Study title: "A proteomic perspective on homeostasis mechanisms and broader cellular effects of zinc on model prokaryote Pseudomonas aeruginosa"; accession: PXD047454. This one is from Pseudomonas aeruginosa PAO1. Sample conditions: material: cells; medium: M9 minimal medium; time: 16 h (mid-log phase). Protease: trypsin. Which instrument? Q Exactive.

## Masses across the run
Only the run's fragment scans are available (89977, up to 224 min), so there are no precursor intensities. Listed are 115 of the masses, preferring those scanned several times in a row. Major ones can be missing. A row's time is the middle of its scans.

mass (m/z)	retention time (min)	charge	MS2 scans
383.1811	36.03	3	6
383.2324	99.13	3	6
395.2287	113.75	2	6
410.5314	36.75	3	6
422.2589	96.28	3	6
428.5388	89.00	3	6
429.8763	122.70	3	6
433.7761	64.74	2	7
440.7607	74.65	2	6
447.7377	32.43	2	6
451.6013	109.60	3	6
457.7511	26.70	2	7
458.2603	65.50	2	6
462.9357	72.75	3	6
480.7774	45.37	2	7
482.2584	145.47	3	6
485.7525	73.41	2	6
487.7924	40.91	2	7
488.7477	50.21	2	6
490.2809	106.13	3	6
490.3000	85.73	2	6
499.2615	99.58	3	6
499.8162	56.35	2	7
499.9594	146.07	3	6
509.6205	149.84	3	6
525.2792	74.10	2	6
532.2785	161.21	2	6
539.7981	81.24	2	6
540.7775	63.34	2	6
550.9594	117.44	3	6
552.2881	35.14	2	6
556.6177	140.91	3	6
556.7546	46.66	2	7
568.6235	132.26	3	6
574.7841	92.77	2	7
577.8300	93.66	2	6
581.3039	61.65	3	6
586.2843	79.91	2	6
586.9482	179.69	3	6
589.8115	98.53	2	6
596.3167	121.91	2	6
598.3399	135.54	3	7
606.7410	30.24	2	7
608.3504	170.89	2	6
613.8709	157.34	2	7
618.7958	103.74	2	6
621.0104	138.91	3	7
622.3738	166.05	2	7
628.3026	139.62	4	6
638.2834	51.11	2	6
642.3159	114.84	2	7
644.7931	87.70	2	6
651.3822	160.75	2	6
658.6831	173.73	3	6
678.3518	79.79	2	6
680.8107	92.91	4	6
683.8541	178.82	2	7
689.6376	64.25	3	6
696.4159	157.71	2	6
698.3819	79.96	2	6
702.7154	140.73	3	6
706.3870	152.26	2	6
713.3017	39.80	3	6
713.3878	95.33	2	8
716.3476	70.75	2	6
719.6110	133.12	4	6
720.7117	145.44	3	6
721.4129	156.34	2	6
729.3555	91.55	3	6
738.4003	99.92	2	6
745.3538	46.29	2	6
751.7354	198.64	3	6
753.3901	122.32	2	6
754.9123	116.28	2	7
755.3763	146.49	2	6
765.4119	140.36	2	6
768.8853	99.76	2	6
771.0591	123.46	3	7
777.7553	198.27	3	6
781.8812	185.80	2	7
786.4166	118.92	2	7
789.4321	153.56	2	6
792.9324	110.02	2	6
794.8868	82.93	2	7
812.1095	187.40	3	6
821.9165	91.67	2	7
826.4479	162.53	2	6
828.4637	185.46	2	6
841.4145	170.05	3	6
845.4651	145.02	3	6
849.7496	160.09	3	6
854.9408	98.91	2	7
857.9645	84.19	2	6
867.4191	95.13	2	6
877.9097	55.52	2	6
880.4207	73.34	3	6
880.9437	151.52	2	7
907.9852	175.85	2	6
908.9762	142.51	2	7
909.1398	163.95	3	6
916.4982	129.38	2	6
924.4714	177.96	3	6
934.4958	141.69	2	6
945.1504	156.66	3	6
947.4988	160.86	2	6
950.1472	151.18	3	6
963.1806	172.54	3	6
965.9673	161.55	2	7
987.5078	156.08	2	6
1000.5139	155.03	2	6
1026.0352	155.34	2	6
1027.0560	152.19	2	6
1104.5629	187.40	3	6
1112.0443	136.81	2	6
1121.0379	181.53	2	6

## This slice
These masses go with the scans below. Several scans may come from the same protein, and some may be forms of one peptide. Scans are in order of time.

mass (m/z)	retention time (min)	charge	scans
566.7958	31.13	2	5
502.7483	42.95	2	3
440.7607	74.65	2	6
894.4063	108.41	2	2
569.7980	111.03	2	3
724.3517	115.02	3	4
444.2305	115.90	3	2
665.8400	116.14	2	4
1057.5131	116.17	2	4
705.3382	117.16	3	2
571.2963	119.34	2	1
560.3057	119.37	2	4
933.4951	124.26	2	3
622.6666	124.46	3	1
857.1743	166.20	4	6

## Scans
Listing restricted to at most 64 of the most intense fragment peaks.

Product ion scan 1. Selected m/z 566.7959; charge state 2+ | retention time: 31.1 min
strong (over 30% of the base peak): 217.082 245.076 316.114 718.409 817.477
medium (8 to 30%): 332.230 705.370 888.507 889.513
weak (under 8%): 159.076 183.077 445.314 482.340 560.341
Assignment: DEAVGTDLGKK (0.99)
Peak labels: 159.076 (int GT); 217.082 (a2); 245.076 (b2); 316.114 (b3); 332.230 (y3); 445.314 (y4); 560.341 (y5); 718.409 (y7); 817.477 (y8); 888.507 (y9); 889.513 (y9 13C)

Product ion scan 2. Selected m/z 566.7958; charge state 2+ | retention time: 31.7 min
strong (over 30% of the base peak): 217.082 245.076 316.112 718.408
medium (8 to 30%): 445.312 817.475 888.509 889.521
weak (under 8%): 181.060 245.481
The same precursor as scan 1. Recurring here: scan 1's b2, b3, y4, y7, y8 and y9.
Assignment: DEAVGTDLGKK (0.90)
Peak labels: 217.082 (a2); 245.076 (b2); 316.112 (b3); 445.312 (y4); 718.408 (y7); 817.475 (y8); 888.509 (y9)

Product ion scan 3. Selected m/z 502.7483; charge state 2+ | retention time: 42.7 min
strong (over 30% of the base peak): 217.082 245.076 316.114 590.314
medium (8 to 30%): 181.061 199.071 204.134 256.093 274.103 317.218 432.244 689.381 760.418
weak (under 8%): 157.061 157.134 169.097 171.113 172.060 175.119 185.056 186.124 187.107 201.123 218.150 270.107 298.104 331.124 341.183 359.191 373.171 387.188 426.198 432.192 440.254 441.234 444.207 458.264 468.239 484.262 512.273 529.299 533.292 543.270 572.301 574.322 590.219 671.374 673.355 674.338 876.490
Against scan 2, the neutral mass is about 128.10 Da lighter. Shared peaks include scan 2's b2 and b3. Shifted by that mass: that scan's y4 to 317.218 (y3 here), y7 to 590.314 (y6 here), y8 to 689.381 (y7 here), y9 to 760.418 (y8 here).
Assignment: DEAVGTDLGK (0.99)
Peak labels: 171.113 (int AV); 186.124 (y2-18); 187.107 (y2-17); 204.134 (y2); 217.082 (a2); 245.076 (b2); 256.093 (int GTD-18); 274.103 (int GTD); 298.104 (b3-18); 316.114 (b3); 317.218 (y3); 373.171 (int VGTD); 387.188 (int GTDL); 432.244 (y4); 533.292 (y5); 572.301 (y6-18); 590.314 (y6); 671.374 (y7-18); 689.381 (y7); 760.418 (y8)

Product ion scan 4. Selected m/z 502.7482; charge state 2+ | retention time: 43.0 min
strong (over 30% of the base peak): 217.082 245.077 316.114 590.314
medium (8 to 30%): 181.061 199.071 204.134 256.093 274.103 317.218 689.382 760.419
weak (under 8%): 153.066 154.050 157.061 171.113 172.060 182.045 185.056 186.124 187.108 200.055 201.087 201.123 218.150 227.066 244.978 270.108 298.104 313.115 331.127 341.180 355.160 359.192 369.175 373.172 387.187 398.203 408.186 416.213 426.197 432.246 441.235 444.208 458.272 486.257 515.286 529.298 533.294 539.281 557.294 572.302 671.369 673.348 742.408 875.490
The same precursor as scan 3 and at about the same time. Shared peaks include scan 3's b3, y2, y3, y4, y5, y6, y7 and y8.
Assignment: DEAVGTDLGK (0.99)
Peak labels: 171.113 (int AV); 186.124 (y2-18); 187.108 (y2-17); 201.087 (int EA); 204.134 (y2); 217.082 (a2); 227.066 (b2-18); 245.077 (b2); 256.093 (int GTD-18); 274.103 (int GTD); 298.104 (b3-18); 316.114 (b3); 317.218 (y3); 373.172 (int VGTD); 387.187 (int GTDL); 432.246 (y4); 515.286 (y5-18); 533.294 (y5); 572.302 (y6-18); 590.314 (y6); 671.369 (y7-18); 689.382 (y7); 742.408 (y8-18); 760.419 (y8)

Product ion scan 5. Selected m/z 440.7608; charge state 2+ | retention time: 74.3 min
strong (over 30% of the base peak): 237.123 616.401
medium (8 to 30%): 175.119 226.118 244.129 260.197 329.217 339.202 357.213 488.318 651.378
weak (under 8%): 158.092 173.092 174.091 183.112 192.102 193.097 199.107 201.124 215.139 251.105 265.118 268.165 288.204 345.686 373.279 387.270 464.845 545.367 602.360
Assignment: TYAATLIK (0.98)
Peak labels: 173.092 (int AT); 215.139 (int TL); 226.118 (int AAT-18); 237.123 (a2); 244.129 (int AAT); 260.197 (y2); 265.118 (b2); 357.213 (int AATL); 373.279 (y3); 545.367 (y5); 616.401 (y6)

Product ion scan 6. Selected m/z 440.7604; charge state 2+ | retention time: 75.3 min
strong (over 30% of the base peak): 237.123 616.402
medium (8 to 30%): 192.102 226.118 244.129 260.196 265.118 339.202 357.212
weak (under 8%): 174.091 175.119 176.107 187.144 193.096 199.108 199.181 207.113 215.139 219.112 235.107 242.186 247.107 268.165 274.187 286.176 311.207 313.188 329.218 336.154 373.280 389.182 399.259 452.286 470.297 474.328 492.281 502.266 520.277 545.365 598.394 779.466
Same precursor as scan 5. Recurring here: scan 5's b2, y2, y3, y5 and y6.
Assignment: TYAATLIK (0.99)
Peak labels: 187.144 (int TL-28); 207.113 (int YA-28); 215.139 (int TL); 226.118 (int AAT-18); 235.107 (int YA); 237.123 (a2); 242.186 (y2-18); 244.129 (int AAT); 247.107 (b2-18); 260.196 (y2); 265.118 (b2); 268.165 (int ATL-18); 286.176 (int ATL); 336.154 (b3); 357.212 (int AATL); 373.280 (y3); 389.182 (b4-18); 399.259 (int ATLI); 474.328 (y4); 545.365 (y5); 598.394 (y6-18); 616.402 (y6); 779.466 (y7)

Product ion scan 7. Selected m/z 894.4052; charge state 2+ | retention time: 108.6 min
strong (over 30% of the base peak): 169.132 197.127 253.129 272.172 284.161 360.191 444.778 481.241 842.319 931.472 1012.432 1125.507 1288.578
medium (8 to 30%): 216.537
Assignment: SESPVYLGLSSEDGNPH (0.90)
Peak labels: 169.132 (int PV-28); 197.127 (int PV); 253.129 (y2); 284.161 (int SPV); 360.191 (int PVY); 842.319 (y8); 1012.432 (y10); 1125.507 (y11); 1288.578 (y12)

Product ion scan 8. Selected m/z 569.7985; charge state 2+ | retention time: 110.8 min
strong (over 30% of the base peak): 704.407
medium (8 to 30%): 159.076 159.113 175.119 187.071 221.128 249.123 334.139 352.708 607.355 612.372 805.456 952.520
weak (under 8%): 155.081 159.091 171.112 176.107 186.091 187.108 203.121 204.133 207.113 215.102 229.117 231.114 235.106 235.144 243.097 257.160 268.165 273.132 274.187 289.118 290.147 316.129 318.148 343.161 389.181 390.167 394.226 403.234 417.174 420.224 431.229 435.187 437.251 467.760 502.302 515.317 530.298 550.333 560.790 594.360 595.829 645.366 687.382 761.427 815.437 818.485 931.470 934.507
Assignment: GEFTPGLYVR (0.99)
Peak labels: 155.081 (int PG); 159.076 (a2); 171.112 (int GL); 175.119 (y1); 187.071 (b2); 221.128 (int FT-28); 231.114 (int FT-18); 249.123 (int FT); 257.160 (y2-17); 268.165 (int PGL); 274.187 (y2); 316.129 (b3-18); 334.139 (b3); 352.708 (y6^2+); 394.226 (y7-18^2+); 403.234 (y7^2+); 417.174 (b4-18); 420.224 (y3-17); 431.229 (int PGLY); 435.187 (b4); 437.251 (y3); 467.760 (y8-18^2+); 530.298 (int PGLYV); 550.333 (y4); 560.790 (p-18^2+); 607.355 (y5); 687.382 (y6-17); 704.407 (y6); 805.456 (y7); 934.507 (y8-18); 952.520 (y8)

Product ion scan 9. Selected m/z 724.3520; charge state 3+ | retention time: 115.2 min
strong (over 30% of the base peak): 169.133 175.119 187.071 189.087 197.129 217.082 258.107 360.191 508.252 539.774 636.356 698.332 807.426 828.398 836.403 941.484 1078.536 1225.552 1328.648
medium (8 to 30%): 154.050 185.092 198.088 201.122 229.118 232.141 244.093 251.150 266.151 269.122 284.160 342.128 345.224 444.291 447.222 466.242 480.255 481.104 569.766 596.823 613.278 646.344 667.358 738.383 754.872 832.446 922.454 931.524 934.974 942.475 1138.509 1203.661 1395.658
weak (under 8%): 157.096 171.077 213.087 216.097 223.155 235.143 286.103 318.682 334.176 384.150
Against scan 7, the neutral mass is about 383.24 Da heavier. Shifted by that mass: that scan's y2 to 636.356 (y5 here), y8 to 1225.552 (y11 here), y10 to 1395.658 (y13 here).
Assignment: SESPVYLGLSSEDGNPH(cam)LGR (0.75)
Peak labels: 175.119 (y1); 189.087 (a2); 217.082 (b2); 232.141 (y2); 266.151 (int SPV-18); 269.122 (int GNP); 284.160 (int SPV); 286.103 (b3-18); 318.682 (y5^2+); 334.176 (int YLG); 345.224 (y3); 360.191 (int PVY); 384.150 (int DGNP); 447.222 (int SPVY); 569.766 (y10^2+); 613.278 (y11^2+); 636.356 (y5); 698.332 (y13^2+); 754.872 (y14^2+); 807.426 (y7); 836.403 (y15^2+); 922.454 (y8); 1138.509 (y10); 1225.552 (y11); 1395.658 (y13)

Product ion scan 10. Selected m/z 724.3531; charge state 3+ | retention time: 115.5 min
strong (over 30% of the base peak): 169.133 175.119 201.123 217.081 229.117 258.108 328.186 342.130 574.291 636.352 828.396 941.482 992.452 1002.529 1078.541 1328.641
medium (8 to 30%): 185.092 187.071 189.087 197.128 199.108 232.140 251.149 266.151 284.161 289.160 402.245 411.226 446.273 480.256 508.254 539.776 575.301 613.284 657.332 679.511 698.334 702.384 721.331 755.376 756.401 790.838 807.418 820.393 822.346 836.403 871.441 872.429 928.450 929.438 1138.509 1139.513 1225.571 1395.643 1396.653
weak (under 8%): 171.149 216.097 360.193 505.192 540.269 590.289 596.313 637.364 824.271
Assignment: no confident match

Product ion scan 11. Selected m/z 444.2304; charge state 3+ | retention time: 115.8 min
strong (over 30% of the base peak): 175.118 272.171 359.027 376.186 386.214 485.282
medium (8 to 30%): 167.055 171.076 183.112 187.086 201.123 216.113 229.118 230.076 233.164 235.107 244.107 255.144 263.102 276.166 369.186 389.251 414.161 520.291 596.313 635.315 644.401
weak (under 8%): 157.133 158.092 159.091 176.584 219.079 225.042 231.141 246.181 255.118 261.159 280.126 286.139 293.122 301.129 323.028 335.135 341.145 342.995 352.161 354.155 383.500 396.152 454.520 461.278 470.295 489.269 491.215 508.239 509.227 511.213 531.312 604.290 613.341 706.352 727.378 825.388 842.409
Assignment: LDFLDNQVNPR (0.99)
Peak labels: 158.092 (y1-17); 175.118 (y1); 201.123 (a2); 229.118 (b2); 230.076 (int DN); 233.164 (int FL-28); 235.107 (int DF-28); 255.144 (y2-17); 261.159 (int FL); 263.102 (int DF); 272.171 (y2); 369.186 (y3-17); 376.186 (b3); 386.214 (y3); 461.278 (a4); 485.282 (y4); 489.269 (b4); 491.215 (int DFLD); 596.313 (y5-17); 604.290 (b5); 613.341 (y5); 727.378 (y6); 825.388 (y7-17); 842.409 (y7)

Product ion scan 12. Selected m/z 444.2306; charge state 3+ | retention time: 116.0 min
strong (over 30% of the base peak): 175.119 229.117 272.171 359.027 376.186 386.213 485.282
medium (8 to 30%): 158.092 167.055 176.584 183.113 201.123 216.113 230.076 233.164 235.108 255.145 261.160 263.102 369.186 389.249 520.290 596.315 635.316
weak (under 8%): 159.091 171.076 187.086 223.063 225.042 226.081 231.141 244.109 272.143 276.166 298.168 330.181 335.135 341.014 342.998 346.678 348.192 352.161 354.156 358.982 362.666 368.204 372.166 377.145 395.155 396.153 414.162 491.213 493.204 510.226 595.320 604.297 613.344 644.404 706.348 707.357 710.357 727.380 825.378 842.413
Same precursor as scan 11 and at about the same time. The peaks in common include scan 11's b5, y1, y2, y3, y4, y5, y6 and y7.
Assignment: LDFLDNQVNPR (0.99)
Peak labels: 158.092 (y1-17); 175.119 (y1); 201.123 (a2); 229.117 (b2); 230.076 (int DN); 233.164 (int FL-28); 235.108 (int DF-28); 255.145 (y2-17); 261.160 (int FL); 263.102 (int DF); 272.171 (y2); 348.192 (a3); 368.204 (y3-18); 369.186 (y3-17); 376.186 (b3); 386.213 (y3); 485.282 (y4); 491.213 (int DFLD); 596.315 (y5-17); 604.297 (b5); 613.344 (y5); 710.357 (y6-17); 727.380 (y6); 825.378 (y7-17); 842.413 (y7)

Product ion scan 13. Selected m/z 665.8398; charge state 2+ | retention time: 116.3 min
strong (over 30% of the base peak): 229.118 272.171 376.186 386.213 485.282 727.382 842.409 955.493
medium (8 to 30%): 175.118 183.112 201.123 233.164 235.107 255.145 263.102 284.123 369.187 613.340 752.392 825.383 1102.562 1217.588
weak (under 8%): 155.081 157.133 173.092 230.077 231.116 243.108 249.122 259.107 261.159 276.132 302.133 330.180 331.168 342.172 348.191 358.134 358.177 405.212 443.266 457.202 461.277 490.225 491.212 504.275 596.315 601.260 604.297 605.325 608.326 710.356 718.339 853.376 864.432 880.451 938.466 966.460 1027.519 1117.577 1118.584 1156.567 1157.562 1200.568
The same neutral mass as scan 11, at another charge. Shared peaks include scan 11's b5, y1, y2, y3, y4, y5, y6 and y7.
Assignment: LDFLDNQVNPR (0.99)
Peak labels: 175.118 (y1); 201.123 (a2); 229.118 (b2); 230.077 (int DN); 233.164 (int FL-28); 235.107 (int DF-28); 243.108 (int NQ); 255.145 (y2-17); 261.159 (int FL); 263.102 (int DF); 272.171 (y2); 348.191 (a3); 358.134 (int DNQ); 358.177 (b3-18); 369.187 (y3-17); 376.186 (b3); 386.213 (y3); 457.202 (int DNQV); 485.282 (y4); 490.225 (int FLDN); 491.212 (int DFLD); 596.315 (y5-17); 604.297 (b5); 613.340 (y5); 710.356 (y6-17); 718.339 (b6); 727.382 (y6); 825.383 (y7-17); 842.409 (y7); 938.466 (y8-17); 955.493 (y8); 1102.562 (y9); 1156.567 (b10); 1157.562 (b10 13C); 1200.568 (y10-17); 1217.588 (y10)

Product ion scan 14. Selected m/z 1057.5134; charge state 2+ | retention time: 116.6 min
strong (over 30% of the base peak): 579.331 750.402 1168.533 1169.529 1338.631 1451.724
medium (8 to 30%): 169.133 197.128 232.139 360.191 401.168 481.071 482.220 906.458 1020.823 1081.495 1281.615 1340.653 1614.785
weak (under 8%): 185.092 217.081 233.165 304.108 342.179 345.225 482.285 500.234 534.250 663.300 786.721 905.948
Compared with scan 7, this peptide measures about 326.22 Da heavier. Moved by the same mass: that scan's y2 to 579.331 (y5 here), y8 to 1168.533 (y11 here), y10 to 1338.631 (y13 here), y11 to 1451.724 (y14 here), y12 to 1614.785 (y15 here).
Assignment: SESPVYLGLSSEDGNPHLGR (0.99)
Peak labels: 169.133 (int PV-28); 185.092 (int SP); 197.128 (int PV); 217.081 (b2); 232.139 (y2); 345.225 (y3); 360.191 (int PVY); 401.168 (b4); 482.220 (b5-18); 482.285 (y4); 500.234 (b5); 579.331 (y5); 663.300 (b6); 750.402 (y7); 905.948 (y17^2+); 906.458 (y17^2+ 13C); 1081.495 (y10); 1168.533 (y11); 1169.529 (y11 13C); 1281.615 (y12); 1338.631 (y13); 1451.724 (y14); 1614.785 (y15)

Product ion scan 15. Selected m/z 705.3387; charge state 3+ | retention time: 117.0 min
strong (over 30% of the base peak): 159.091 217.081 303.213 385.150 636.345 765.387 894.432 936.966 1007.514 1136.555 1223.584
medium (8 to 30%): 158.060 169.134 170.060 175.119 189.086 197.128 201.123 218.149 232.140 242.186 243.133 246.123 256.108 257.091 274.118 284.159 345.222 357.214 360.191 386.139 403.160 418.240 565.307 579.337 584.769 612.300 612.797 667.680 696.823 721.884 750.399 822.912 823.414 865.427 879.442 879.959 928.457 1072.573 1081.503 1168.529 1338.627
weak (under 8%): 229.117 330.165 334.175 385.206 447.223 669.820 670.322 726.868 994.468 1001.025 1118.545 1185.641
Same neutral mass as scan 14, in a different charge state and at about the same time. The peaks in common include that scan's b2, y2, y3, y5, y7, y10, y11 and y13.
Assignment: SESPVYLGLSSEDGNPHLGR (0.90)
Peak labels: 175.119 (y1); 189.086 (a2); 217.081 (b2); 232.140 (y2); 345.222 (y3); 579.337 (y5); 584.769 (y11^2+); 669.820 (y13^2+); 670.322 (y13^2+ 13C); 750.399 (y7); 865.427 (y8); 994.468 (y9); 1081.503 (y10); 1168.529 (y11); 1338.627 (y13)

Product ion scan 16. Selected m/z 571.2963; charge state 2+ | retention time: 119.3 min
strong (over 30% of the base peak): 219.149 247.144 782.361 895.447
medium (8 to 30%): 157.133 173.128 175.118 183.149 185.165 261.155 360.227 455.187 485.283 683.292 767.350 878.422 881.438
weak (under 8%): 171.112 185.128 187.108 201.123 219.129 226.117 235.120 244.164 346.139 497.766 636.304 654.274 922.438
Assignment: FVLVLDGDNK with a sodium ion in place of a proton (+21.982 Da); the site is not settled (0.90)
Peak labels: 219.149 (a2); 247.144 (b2); 261.155 (y2); 360.227 (b3); 455.187 (y4); 497.766 (y9^2+); 683.292 (y6); 782.361 (y7); 878.422 (y8-17); 881.438 (b8); 895.447 (y8)

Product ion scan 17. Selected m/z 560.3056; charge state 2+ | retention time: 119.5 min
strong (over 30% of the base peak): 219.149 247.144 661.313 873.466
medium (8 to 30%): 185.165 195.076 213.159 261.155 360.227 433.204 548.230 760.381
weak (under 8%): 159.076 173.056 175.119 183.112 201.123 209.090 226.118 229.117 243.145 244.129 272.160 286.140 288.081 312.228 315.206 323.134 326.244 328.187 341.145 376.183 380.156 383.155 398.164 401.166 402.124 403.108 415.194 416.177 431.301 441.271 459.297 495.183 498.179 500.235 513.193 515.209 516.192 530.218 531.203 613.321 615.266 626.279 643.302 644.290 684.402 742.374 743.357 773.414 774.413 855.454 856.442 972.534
Compared with scan 16, the neutral mass is about 21.98 Da lighter. The peaks in common include scan 16's b2, b3 and y2. Shifted by that mass: that scan's y4 to 433.204, y6 to 661.313, y7 to 760.381, y8 to 873.466.
Assignment: FVLVLDGDNK (0.99)
Peak labels: 173.056 (int DG); 185.165 (int VL-28); 201.123 (int LD-28); 213.159 (int VL); 219.149 (a2); 229.117 (int LD); 243.145 (y2-18); 244.129 (y2-17); 247.144 (b2); 261.155 (y2); 286.140 (int LDG); 288.081 (int DGD); 312.228 (int VLV); 326.244 (int LVL); 328.187 (int VLD); 360.227 (b3); 376.183 (y3); 401.166 (int LDGD); 402.124 (int DGDN); 415.194 (y4-18); 416.177 (y4-17); 431.301 (a4); 433.204 (y4); 441.271 (int LVLD); 459.297 (b4); 530.218 (y5-18); 531.203 (y5-17); 548.230 (y5); 643.302 (y6-18); 644.290 (y6-17); 661.313 (y6); 742.374 (y7-18); 743.357 (y7-17); 760.381 (y7); 855.454 (y8-18); 856.442 (y8-17); 873.466 (y8); 972.534 (y9)

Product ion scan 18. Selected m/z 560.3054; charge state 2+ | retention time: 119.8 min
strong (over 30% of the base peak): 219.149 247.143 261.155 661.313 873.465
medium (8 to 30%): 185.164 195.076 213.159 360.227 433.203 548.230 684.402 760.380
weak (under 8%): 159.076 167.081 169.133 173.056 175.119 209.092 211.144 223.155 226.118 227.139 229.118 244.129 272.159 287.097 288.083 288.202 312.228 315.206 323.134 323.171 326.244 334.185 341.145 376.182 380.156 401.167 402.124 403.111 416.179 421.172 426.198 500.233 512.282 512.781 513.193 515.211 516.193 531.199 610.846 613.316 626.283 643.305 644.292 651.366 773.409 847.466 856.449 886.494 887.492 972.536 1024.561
The same precursor as scan 17 and at about the same time. Recurring here: that scan's y2, y3, y4, y5, y6, y7, y8 and y9.
Assignment: FVLVLDGDNK (0.99)
Peak labels: 173.056 (int DG); 185.164 (int VL-28); 213.159 (int VL); 219.149 (a2); 229.118 (int LD); 244.129 (y2-17); 247.143 (b2); 261.155 (y2); 287.097 (int GDN); 288.083 (int DGD); 312.228 (int VLV); 326.244 (int LVL); 360.227 (b3); 376.182 (y3); 401.167 (int LDGD); 402.124 (int DGDN); 416.179 (y4-17); 433.203 (y4); 531.199 (y5-17); 548.230 (y5); 643.305 (y6-18); 644.292 (y6-17); 661.313 (y6); 760.380 (y7); 873.465 (y8); 972.536 (y9)

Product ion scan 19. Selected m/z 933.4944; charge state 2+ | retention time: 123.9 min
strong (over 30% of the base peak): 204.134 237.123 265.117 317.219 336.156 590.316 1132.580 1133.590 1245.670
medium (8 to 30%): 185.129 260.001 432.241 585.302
Against scan 3, this peptide measures about 861.49 Da heavier. Recurring here: scan 3's y2, y3, y4 and y6.
Assignment: TYAATLIKDEAVGTDLGK (0.90)
Peak labels: 204.134 (y2); 237.123 (a2); 265.117 (b2); 317.219 (y3); 336.156 (b3); 432.241 (y4); 590.316 (y6); 1132.580 (y11); 1133.590 (y11 13C); 1245.670 (y12)

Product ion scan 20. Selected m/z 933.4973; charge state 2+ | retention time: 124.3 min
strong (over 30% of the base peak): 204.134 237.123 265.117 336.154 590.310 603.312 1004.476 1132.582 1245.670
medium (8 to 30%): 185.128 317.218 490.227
Same precursor as scan 19 and at about the same time. Shared peaks include that scan's b2, b3, y2, y3, y6, y11 and y12.
Assignment: TYAATLIKDEAVGTDLGK (0.90)
Peak labels: 204.134 (y2); 237.123 (a2); 265.117 (b2); 317.218 (y3); 336.154 (b3); 490.227 (b5-18); 590.310 (y6); 603.312 (b6-18); 1004.476 (y10); 1132.582 (y11); 1245.670 (y12)

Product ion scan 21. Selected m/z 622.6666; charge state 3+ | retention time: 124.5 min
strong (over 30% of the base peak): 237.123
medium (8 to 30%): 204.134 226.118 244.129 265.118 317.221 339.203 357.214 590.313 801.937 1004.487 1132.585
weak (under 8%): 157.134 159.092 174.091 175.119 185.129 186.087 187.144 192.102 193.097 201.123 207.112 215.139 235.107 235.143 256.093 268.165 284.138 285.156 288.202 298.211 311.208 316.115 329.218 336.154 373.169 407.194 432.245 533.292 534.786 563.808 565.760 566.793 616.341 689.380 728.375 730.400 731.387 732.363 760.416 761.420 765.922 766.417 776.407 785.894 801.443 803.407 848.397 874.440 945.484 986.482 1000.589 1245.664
The same neutral mass as scan 20, at another charge and at about the same time. The peaks in common include scan 20's b2, b3, y2, y3, y6, y10, y11 and y12.
Assignment: TYAATLIKDEAVGTDLGK (0.99)
Peak labels: 187.144 (int TL-28); 204.134 (y2); 207.112 (int YA-28); 215.139 (int TL); 235.107 (int YA); 237.123 (a2); 244.129 (int KD); 265.118 (b2); 316.115 (int DEA); 317.221 (y3); 336.154 (b3); 357.214 (int IKD); 373.169 (int KDE); 407.194 (b4); 432.245 (y4); 533.292 (y5); 566.793 (y11^2+); 590.313 (y6); 689.380 (y7); 730.400 (y14^2+); 760.416 (y8); 765.922 (y15^2+); 766.417 (y15^2+ 13C); 801.443 (y16^2+); 801.937 (y16^2+ 13C); 986.482 (y10-18); 1004.487 (y10); 1132.585 (y11); 1245.664 (y12)

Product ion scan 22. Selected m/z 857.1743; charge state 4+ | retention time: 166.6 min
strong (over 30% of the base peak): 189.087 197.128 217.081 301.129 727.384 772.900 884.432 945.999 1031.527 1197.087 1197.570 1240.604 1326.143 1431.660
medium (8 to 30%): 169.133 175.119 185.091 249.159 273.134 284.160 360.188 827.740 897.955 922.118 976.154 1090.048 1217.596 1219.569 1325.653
Relative to scan 15, the neutral mass is about 1311.67 Da heavier. The peaks in common include that scan's b2 and y1. Shifted by that mass, divided by the ion's charge: scan 15's y11^2+ to 1240.604 (y22^2+ here), y13^2+ to 1325.653 (y24^2+ here).
Assignment: SESPVYLGLSSEDGNPHLGRLDFLDNQVNPR (0.90)
Peak labels: 169.133 (int PV-28); 175.119 (y1); 185.091 (int SP); 189.087 (a2); 197.128 (int PV); 217.081 (b2); 284.160 (int SPV); 727.384 (y6); 945.999 (y16^2+); 976.154 (y26^3+); 1031.527 (y18^2+); 1197.087 (y21^2+); 1217.596 (y10); 1240.604 (y22^2+); 1325.653 (y24^2+); 1326.143 (y24^2+ 13C)

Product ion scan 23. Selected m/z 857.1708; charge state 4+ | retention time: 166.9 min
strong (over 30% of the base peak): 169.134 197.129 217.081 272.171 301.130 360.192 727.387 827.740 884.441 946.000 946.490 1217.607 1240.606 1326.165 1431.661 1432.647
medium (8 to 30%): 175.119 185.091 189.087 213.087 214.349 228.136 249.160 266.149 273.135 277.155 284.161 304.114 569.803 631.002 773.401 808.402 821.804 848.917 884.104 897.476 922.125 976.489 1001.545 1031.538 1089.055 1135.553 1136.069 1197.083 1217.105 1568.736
Same precursor as scan 22 and at about the same time. Recurring here: that scan's b2, y1, y6, y10, y16^2+, y18^2+, y21^2+ and y22^2+.
Assignment: SESPVYLGLSSEDGNPHLGRLDFLDNQVNPR (0.90)
Peak labels: 169.134 (int PV-28); 175.119 (y1); 185.091 (int SP); 189.087 (a2); 197.129 (int PV); 217.081 (b2); 228.136 (int QV); 249.160 (int YL-28); 266.149 (int SPV-18); 272.171 (y2); 277.155 (int YL); 284.161 (int SPV); 304.114 (b3); 360.192 (int PVY); 631.002 (y16^3+); 727.387 (y6); 884.104 (y24^3+); 884.441 (y24^3+ 13C); 897.476 (y15^2+); 946.000 (y16^2+); 946.490 (b9); 1031.538 (y18^2+); 1089.055 (y19^2+); 1197.083 (y21^2+); 1217.607 (y10); 1240.606 (y22^2+); 1568.736 (b29-18^2+)

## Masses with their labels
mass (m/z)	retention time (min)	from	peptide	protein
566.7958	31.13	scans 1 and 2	DEAVGTDLGKK	mexE
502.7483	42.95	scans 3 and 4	DEAVGTDLGK	mexE
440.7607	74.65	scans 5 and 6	TYAATLIK	mexE
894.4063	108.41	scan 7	SESPVYLGLSSEDGNPH	mexE
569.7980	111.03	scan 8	GEFTPGLYVR	mexE
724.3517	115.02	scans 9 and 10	SESPVYLGLSSEDGNPH(cam)LGR (uncertain)	mexE, if the peptide is right
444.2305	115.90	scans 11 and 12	LDFLDNQVNPR	mexE
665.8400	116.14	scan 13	LDFLDNQVNPR	mexE
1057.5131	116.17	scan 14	SESPVYLGLSSEDGNPHLGR	mexE
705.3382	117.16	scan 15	SESPVYLGLSSEDGNPHLGR	mexE
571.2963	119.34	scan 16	FVLVLDGDNK plus a sodium ion in place of a proton (+21.982 Da), site not determined	mexE
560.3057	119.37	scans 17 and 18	FVLVLDGDNK	mexE
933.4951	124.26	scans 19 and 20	TYAATLIKDEAVGTDLGK	mexE
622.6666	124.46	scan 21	TYAATLIKDEAVGTDLGK	mexE
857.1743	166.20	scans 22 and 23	SESPVYLGLSSEDGNPHLGRLDFLDNQVNPR	mexE

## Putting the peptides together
- Scans 1, 2, 3, 4, 5, 6, 7, 8, 11, 12, 13, 14, 15, 16, 17, 18, 19, 20, 21, 22 and 23: 10 peptides of Resistance-Nodulation-Cell Division (RND) multidrug efflux membrane fusion protein MexE (mexE, Q9I0Y9). These scans cover residues 237-267, 282-291 and 299-327 of its 414 residues. Scan 9 may belong here too.